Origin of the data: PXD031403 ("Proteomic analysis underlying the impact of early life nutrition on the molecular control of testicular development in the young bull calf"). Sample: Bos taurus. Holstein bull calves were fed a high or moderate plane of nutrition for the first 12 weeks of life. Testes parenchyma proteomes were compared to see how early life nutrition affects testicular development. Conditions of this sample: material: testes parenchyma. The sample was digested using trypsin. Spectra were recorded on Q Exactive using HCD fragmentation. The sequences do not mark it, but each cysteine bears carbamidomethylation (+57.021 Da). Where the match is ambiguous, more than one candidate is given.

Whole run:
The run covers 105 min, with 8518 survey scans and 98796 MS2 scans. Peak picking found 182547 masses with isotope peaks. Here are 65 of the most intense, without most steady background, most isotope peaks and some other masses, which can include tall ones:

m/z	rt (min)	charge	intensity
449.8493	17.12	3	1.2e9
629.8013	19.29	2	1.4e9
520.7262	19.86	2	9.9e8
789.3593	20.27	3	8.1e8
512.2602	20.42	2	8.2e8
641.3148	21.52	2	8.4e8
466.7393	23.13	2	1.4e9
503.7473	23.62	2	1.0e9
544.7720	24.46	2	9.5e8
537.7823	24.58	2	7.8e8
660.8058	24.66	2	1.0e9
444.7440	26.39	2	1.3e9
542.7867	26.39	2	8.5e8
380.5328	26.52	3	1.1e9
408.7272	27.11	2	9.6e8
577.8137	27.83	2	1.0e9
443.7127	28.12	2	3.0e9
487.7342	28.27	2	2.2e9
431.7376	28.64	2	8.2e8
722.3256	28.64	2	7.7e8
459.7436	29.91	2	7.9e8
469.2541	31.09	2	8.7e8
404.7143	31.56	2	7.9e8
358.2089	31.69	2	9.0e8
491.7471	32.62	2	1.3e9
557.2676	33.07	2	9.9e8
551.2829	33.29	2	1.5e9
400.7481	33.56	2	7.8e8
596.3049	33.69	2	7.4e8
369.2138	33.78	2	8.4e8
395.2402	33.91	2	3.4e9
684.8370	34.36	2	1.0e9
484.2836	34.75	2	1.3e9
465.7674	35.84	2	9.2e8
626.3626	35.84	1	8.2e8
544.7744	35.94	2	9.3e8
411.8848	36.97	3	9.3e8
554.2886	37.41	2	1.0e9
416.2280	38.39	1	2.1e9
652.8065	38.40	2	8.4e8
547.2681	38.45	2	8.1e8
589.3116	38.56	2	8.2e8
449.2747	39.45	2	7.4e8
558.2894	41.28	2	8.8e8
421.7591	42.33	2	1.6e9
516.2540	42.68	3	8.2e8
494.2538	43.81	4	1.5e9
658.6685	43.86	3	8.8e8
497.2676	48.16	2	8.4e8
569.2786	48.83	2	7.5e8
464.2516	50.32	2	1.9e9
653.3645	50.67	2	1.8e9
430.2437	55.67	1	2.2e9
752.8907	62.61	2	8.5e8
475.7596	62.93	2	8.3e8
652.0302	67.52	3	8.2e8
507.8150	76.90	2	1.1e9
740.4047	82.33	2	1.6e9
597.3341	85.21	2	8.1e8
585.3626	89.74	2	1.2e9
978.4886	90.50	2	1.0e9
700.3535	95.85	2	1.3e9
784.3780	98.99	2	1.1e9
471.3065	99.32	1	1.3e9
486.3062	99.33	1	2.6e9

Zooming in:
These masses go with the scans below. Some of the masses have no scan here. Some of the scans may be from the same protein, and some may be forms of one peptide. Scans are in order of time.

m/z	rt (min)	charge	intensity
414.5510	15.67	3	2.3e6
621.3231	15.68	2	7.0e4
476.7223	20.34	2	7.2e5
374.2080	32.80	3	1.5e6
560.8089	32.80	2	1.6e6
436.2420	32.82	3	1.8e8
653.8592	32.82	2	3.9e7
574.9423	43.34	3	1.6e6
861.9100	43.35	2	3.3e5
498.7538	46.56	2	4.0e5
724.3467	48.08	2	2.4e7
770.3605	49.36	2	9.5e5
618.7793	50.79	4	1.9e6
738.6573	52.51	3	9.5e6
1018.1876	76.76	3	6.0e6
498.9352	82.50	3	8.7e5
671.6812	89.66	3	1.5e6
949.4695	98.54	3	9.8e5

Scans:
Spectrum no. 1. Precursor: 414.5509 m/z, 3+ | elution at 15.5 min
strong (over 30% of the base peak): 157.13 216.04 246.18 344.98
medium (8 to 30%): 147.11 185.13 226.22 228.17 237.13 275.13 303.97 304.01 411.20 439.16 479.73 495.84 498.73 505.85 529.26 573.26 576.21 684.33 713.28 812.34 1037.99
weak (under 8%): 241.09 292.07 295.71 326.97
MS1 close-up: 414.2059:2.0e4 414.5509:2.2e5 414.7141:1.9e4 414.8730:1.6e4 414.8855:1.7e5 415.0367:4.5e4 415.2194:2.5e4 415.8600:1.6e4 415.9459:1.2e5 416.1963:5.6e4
Labelled peaks: 147.11 y1, 157.13 a2, 185.13 b2, 228.17 y2-18, 246.18 y2, 411.20 y7^2, 439.16 internal-HDAD, 479.73 y8^2, 498.73 b9^2, 529.26 y9^2, 684.33 y6
Peptide call: ALVHHHDADVK
Certainty: almost certain
Other possibilities: none close
Source protein: Armadillo repeat containing 10 (ARMC10, A0ABI0NM64)

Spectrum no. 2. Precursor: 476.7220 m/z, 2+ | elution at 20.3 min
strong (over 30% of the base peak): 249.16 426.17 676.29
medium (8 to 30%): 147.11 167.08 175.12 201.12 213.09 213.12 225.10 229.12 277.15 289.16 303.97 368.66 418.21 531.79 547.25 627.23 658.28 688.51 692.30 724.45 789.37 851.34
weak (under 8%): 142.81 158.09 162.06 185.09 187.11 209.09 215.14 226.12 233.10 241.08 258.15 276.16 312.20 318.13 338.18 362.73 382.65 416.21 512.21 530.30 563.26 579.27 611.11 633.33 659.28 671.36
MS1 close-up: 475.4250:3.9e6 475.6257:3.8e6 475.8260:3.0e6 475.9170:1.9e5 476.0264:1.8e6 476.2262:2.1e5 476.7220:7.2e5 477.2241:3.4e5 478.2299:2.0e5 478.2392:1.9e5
Labelled peaks: 158.09 y1-17, 175.12 y1, 249.16 a2, 277.15 b2, 289.16 y2, 547.25 y4, 658.28 y5-18, 676.29 y5, 789.37 y6
Peptide call: YLEEENR
Certainty: highly likely
Other possibilities: none close
Source protein: AU RNA binding methylglutaconyl-CoA hydratase (AUH, A0AAA9S6Z7)

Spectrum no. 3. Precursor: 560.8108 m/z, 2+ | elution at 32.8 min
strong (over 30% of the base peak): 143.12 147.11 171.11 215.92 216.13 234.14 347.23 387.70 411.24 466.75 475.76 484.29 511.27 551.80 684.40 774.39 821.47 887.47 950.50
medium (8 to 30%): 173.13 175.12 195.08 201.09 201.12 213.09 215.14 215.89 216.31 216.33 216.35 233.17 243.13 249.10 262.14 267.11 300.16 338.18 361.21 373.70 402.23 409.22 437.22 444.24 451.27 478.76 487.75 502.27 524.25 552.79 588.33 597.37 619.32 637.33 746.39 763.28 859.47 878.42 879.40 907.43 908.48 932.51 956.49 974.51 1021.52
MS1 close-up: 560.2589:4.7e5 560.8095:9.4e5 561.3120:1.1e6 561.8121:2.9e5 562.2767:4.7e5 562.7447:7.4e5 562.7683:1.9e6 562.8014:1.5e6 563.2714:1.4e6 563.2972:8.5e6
Labelled peaks: 143.12 a2, 147.11 y1, 171.11 b2, 173.13 internal-SL-28, 201.09 internal-AE, 201.12 internal-SL, 216.13 y2-18, 234.14 y2, 249.10 internal-EH-18, 267.11 internal-EH, 300.16 b3, 338.18 internal-HSL, 347.23 y3, 387.70 b7^2, 402.23 y7-18^2, 409.22 a4, 411.24 y7^2, 437.22 b4, 444.24 b8^2, 451.27 internal-SLHL, 466.75 y8-18^2, 475.76 y8^2, 478.76 b9-18^2, 484.29 y4, 487.75 b9^2, 502.27 y9-18^2, 511.27 y9^2, 524.25 b5, 551.80 prec-18^2, 597.37 y5, 619.32 b6-18, 637.33 b6, 684.40 y6, 746.39 a7, 774.39 b7, 821.47 y7, 859.47 a8, 887.47 b8, 932.51 y8-18, 950.50 y8, 956.49 b9-18, 974.51 b9
Peptide call: VAEHSLHLSK
Certainty: almost certain
Other possibilities: none close
Source protein: Peroxiredoxin-4 (PRDX4, Q9BGI2)

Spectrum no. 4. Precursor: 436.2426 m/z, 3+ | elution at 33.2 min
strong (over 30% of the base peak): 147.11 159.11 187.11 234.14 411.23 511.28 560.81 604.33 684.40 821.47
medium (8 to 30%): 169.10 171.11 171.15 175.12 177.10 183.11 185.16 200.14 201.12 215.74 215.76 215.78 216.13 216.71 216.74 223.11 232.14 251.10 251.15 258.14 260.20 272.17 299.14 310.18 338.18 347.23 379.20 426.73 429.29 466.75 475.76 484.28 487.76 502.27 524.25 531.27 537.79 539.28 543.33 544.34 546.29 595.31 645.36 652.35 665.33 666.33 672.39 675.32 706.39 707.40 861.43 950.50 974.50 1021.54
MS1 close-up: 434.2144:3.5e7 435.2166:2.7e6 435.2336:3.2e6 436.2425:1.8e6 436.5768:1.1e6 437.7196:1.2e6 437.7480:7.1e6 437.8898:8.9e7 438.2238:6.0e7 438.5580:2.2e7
Compared with scan 3, this peptide measures about 186.10 Da heavier. The two peak together, so the shorter may have broken off the longer in the ion source. Shared peaks include scan 3's y3, y4, y6, y7, y7^2, y8, y8^2 and y9^2.
Labelled peaks: 147.11 y1, 159.11 a2, 169.10 b2-18, 171.11 internal-VA, 183.11 internal-SL-18, 187.11 b2, 201.12 internal-SL, 216.13 y2-18, 234.14 y2, 251.15 internal-LH, 258.14 internal-SVA, 338.18 internal-HSL, 347.23 y3, 411.23 y7^2, 466.75 y8-18^2, 475.76 y8^2, 484.28 y4, 502.27 y9-18^2, 511.28 y9^2, 560.81 y10^2, 604.33 y11^2, 684.40 y6, 821.47 y7, 950.50 y8, 1021.54 y9
Peptide call: VSVAEHSLHLSK
Certainty: almost certain
Other possibilities: none close
Source protein: Peroxiredoxin-4 (PRDX4, Q9BGI2)

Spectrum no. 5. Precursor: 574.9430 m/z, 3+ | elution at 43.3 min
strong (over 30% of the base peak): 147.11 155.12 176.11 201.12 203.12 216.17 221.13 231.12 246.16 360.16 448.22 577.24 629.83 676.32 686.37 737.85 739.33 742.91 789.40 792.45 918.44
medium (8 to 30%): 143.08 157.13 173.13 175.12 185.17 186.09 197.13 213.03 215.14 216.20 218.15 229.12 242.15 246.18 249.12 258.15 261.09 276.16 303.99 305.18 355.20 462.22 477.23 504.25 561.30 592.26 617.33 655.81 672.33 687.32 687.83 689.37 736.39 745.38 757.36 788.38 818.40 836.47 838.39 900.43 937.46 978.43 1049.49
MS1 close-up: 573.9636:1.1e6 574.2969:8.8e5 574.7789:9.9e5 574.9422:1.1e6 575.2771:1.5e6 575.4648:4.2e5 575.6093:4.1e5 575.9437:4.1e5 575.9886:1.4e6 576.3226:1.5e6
Labelled peaks: 175.12 y1, 246.16 y2, 448.22 y4, 504.25 b4, 561.30 y5, 617.33 b5, 672.33 y6-17, 689.37 y6, 745.38 b6, 818.40 y7, 978.43 y8
Peptide call: M(ox)KLDIQCEQLSDAR
Certainty: almost certain
Other possibilities: none close
Source protein: Ribonuclease inhibitor (RNH1, A0AAA9SSX1)
Looks chimeric with: VMEIVDADEK (2+), giving 147.11 y1, 231.12 b2, 360.16 b3, 462.22 y4, 577.24 y5, 676.32 y6, 789.40 y7, 918.44 y8

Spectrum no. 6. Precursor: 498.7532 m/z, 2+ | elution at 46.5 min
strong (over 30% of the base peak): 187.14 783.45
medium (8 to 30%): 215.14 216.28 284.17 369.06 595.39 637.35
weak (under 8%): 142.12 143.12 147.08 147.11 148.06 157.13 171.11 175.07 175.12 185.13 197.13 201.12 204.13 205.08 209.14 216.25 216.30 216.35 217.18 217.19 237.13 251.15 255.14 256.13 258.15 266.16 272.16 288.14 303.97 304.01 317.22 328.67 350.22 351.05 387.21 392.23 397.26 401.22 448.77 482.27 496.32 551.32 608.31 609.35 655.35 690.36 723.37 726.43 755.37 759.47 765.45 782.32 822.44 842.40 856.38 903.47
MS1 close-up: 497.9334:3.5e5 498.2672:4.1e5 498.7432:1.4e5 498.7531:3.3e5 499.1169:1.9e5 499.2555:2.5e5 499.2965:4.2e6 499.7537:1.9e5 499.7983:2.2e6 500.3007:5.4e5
Labelled peaks: 147.08 a2, 147.11 y1, 175.07 b2, 204.13 y2, 256.13 b3-18, 317.22 y3, 551.32 y5, 723.37 y7, 822.44 y8
Peptide call: SSVGDSFLGK
Certainty: highly likely
Other possibilities: none close
Source protein: MAX dimerization protein MGA (MGA, A0AAA9SHD9)

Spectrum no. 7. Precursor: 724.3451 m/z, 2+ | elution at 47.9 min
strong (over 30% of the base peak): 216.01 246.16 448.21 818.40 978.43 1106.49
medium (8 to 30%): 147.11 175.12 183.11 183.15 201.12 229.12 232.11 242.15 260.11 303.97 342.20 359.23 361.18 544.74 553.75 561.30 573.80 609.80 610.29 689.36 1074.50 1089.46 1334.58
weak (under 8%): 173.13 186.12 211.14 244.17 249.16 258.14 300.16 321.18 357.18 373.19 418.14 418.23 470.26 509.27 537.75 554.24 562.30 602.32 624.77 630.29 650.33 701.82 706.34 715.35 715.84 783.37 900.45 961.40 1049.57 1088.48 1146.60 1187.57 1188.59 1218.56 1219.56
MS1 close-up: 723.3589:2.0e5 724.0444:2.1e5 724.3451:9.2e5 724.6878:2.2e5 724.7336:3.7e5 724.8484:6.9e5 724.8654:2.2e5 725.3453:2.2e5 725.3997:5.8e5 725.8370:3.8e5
Compared with scan 5, the neutral mass is about 275.13 Da lighter. The peaks in common include scan 5's y1, y2, y4, y5, y6, y7 and y8. Moved by the same mass: that scan's b4 to 229.12 (b2 here), b5 to 342.20 (b3 here), b6 to 470.26 (b4 here).
Labelled peaks: 175.12 y1, 201.12 a2, 229.12 b2, 242.15 internal-IQ, 246.16 y2, 342.20 b3, 357.18 internal-DIQ, 361.18 y3, 418.14 internal-QCE, 448.21 y4, 470.26 b4, 544.74 y9-18^2, 553.75 y9^2, 561.30 y5, 610.29 y10^2, 630.29 b5, 689.36 y6, 715.35 prec-18^2, 715.84 prec-17^2, 818.40 y7, 961.40 y8-17, 978.43 y8, 1088.48 y9-18, 1089.46 y9-17, 1106.49 y9, 1219.56 y10, 1334.58 y11
Peptide call: LDIQCEQLSDAR
Certainty: almost certain
Other possibilities: none close
Source protein: Ribonuclease inhibitor (RNH1, A0AAA9SSX1)

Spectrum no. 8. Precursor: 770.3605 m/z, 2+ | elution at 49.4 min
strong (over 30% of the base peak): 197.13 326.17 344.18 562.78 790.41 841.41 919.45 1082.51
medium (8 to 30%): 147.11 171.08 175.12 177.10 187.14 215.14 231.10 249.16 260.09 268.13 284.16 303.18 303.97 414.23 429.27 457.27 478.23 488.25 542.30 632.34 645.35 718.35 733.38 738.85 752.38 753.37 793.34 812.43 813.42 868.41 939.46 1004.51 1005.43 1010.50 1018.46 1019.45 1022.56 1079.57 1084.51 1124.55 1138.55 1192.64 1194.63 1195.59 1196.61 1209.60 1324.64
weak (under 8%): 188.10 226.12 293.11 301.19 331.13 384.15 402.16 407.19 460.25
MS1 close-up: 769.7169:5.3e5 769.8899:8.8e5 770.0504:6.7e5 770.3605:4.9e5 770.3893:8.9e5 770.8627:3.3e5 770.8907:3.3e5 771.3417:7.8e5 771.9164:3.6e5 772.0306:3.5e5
Labelled peaks: 147.11 y1, 260.09 b3, 331.13 b4, 384.15 b5-18, 402.16 b5, 407.19 y3, 478.23 y4, 868.41 y7, 939.46 y8, 1010.50 y9, 1138.55 y10, 1209.60 y11
Peptide call: GSDAAQAAQYVAMEK
Certainty: highly likely
Other possibilities: none close
Source protein: KIAA1217 (KIAA1217, A0A3Q1N716)
Looks chimeric with: ITEIYEGTSEIQR (2+), giving 175.12 y1, 215.14 b2, 303.18 y2, 344.18 b3, 457.27 b4, 632.34 y5, 733.38 y6, 790.41 y7, 919.45 y8, 1082.51 y9, 1195.59 y10, 1324.64 y11

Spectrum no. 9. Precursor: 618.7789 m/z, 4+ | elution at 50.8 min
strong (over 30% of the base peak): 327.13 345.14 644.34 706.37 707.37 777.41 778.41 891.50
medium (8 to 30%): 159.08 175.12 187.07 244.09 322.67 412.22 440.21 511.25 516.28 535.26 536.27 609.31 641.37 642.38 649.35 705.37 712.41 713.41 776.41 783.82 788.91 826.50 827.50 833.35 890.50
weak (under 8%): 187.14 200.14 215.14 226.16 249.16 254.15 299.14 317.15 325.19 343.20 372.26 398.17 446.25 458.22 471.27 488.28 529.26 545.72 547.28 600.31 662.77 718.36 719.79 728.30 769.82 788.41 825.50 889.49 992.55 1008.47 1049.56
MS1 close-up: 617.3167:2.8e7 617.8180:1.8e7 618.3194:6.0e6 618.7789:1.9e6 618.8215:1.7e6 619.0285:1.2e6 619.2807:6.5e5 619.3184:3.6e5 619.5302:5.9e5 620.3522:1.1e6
Labelled peaks: -
Peptide call: no confident match

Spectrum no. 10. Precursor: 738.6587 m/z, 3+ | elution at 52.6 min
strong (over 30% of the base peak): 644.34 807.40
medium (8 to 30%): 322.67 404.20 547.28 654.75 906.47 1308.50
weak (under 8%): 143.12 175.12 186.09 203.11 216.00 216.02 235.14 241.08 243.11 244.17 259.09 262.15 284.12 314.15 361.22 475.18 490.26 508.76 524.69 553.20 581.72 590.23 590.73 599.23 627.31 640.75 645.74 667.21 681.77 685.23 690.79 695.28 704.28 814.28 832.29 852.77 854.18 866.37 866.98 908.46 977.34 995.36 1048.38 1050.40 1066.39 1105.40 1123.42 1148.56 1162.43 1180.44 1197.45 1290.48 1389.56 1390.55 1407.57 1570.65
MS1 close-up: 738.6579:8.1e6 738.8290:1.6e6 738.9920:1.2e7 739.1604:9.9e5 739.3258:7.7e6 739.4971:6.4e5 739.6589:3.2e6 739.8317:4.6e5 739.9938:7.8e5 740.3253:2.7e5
Labelled peaks: 175.12 y1, 186.09 internal-GQ, 241.08 b2-18, 243.11 internal-GGQ, 259.09 b2, 262.15 y2, 284.12 internal-PGE, 314.15 internal-AGGQ, 322.67 y6^2, 361.22 y3, 404.20 y7^2, 490.26 y4, 508.76 y9-18^2, 524.69 b8-18^2, 547.28 y5, 553.20 b9-18^2, 581.72 b10-18^2, 590.73 b10^2, 627.31 y6-17, 644.34 y6, 645.74 b11-18^2, 654.75 b11^2, 667.21 b5-18, 685.23 b5, 695.28 b12-18^2, 704.28 b12^2, 807.40 y7, 814.28 b6-18, 832.29 b6, 906.47 y8, 977.34 b7-18, 995.36 b7, 1048.38 b8-18, 1066.39 b8, 1105.40 b9-18, 1123.42 b9, 1148.56 y11, 1162.43 b10-18, 1180.44 b10, 1290.48 b11-18, 1308.50 b11, 1389.56 b12-18, 1390.55 b12-17, 1407.57 b12
Peptide call: EEECHFYAGGQVYPGEVSR
Certainty: almost certain
Other possibilities: none close
Source protein: Peroxiredoxin-4 (PRDX4, Q9BGI2)

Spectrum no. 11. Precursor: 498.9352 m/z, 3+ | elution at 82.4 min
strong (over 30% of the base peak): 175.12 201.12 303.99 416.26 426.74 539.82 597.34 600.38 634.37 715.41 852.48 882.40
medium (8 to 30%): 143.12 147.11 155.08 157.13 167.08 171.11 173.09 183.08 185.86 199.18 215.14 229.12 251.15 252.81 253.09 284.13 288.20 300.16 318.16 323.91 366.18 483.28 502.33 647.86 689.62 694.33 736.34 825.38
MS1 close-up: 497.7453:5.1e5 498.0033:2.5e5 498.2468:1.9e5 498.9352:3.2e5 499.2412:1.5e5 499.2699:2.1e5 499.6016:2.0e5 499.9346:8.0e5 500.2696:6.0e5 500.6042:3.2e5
Labelled peaks: 173.09 a2, 175.12 y1, 183.08 b2-18, 201.12 internal-DL-28, 229.12 internal-DL, 251.15 internal-LH, 253.09 internal-HD, 284.13 b3-18, 288.20 y2, 366.18 internal-LHD, 416.26 y3, 426.74 y7^2, 483.28 y8^2, 539.82 y9^2, 597.34 y10^2, 600.38 y5, 647.86 y11^2, 715.41 y6, 852.48 y7
Peptide call: EATDLLHDALQIR
Certainty: almost certain
Other possibilities: none close
Source protein: Kinesin light chain 3 (KLC3, Q2TBQ9)

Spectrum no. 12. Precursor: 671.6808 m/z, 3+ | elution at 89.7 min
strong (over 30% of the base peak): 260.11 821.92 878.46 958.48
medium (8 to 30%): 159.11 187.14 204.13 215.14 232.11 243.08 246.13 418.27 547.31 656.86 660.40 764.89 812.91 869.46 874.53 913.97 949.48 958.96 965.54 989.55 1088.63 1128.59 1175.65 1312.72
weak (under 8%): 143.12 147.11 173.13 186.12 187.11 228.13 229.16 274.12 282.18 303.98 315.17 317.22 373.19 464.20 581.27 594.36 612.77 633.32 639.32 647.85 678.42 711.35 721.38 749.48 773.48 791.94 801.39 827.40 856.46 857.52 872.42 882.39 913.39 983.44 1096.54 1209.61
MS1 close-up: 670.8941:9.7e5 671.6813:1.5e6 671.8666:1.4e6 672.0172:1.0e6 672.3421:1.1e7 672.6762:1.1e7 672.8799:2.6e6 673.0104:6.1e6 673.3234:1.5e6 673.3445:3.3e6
Labelled peaks: 147.11 y1, 159.11 a2, 187.11 b2, 791.94 y13^2, 801.39 y6, 856.46 y14^2, 872.42 y7, 913.97 y15^2, 983.44 y8-17
Peptide call: SVDETLRLVQAFQYTDK
Certainty: highly likely
Other possibilities: none close
Source protein: Peroxiredoxin-4 (PRDX4, Q9BGI2)
Looks chimeric with: VCINSEHSVDTLLETLGK (3+), giving 204.13 y2, 260.11 b2, 317.22 y3, 373.19 b3, 418.27 y4, 547.31 y5, 660.40 y6, 773.48 y7, 874.53 y8, 989.55 y9, 1088.63 y10, 1175.65 y11, 1312.72 y12

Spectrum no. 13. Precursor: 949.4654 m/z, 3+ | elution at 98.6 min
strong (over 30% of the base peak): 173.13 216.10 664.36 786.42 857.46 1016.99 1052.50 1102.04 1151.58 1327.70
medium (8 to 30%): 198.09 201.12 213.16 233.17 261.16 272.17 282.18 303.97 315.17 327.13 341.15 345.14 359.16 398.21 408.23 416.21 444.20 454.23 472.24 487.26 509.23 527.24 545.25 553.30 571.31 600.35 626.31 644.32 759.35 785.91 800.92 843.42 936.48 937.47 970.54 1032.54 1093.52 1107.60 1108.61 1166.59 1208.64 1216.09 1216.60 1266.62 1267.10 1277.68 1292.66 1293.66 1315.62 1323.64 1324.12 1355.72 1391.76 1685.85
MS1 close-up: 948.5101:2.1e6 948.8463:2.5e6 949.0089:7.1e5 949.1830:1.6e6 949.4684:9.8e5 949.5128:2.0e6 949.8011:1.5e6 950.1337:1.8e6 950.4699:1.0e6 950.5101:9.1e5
Labelled peaks: -
Peptide call: not identified

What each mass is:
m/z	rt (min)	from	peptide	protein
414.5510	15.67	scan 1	ALVHHHDADVK	ARMC10
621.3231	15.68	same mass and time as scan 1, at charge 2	ALVHHHDADVK	ARMC10
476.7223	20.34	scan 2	YLEEENR	AUH
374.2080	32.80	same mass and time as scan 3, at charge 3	VAEHSLHLSK	PRDX4
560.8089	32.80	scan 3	VAEHSLHLSK	PRDX4
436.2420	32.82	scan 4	VSVAEHSLHLSK	PRDX4
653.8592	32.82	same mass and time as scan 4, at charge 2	VSVAEHSLHLSK	PRDX4
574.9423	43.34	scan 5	M(ox)KLDIQCEQLSDAR	RNH1
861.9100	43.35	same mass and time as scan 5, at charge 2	M(ox)KLDIQCEQLSDAR	RNH1
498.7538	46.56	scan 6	SSVGDSFLGK	MGA
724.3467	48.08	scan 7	LDIQCEQLSDAR	RNH1
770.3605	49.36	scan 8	GSDAAQAAQYVAMEK	KIAA1217 (A0A3Q1N716)
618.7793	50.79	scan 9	unlabelled	-
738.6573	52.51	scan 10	EEECHFYAGGQVYPGEVSR	PRDX4
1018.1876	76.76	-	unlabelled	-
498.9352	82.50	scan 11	EATDLLHDALQIR	KLC3
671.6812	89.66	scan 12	SVDETLRLVQAFQYTDK	PRDX4
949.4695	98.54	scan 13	unlabelled	-

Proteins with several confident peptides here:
- Scans 3, 4, 10 and 12: 4 peptides of Peroxiredoxin-4 (PRDX4, Q9BGI2). These scans cover residues 51-81 and 227-243 of its 274 residues.
- Scans 5 and 7: 2 peptides of Ribonuclease inhibitor (RNH1, A0AAA9SSX1). These scans cover residues 75-88 of its 530 residues.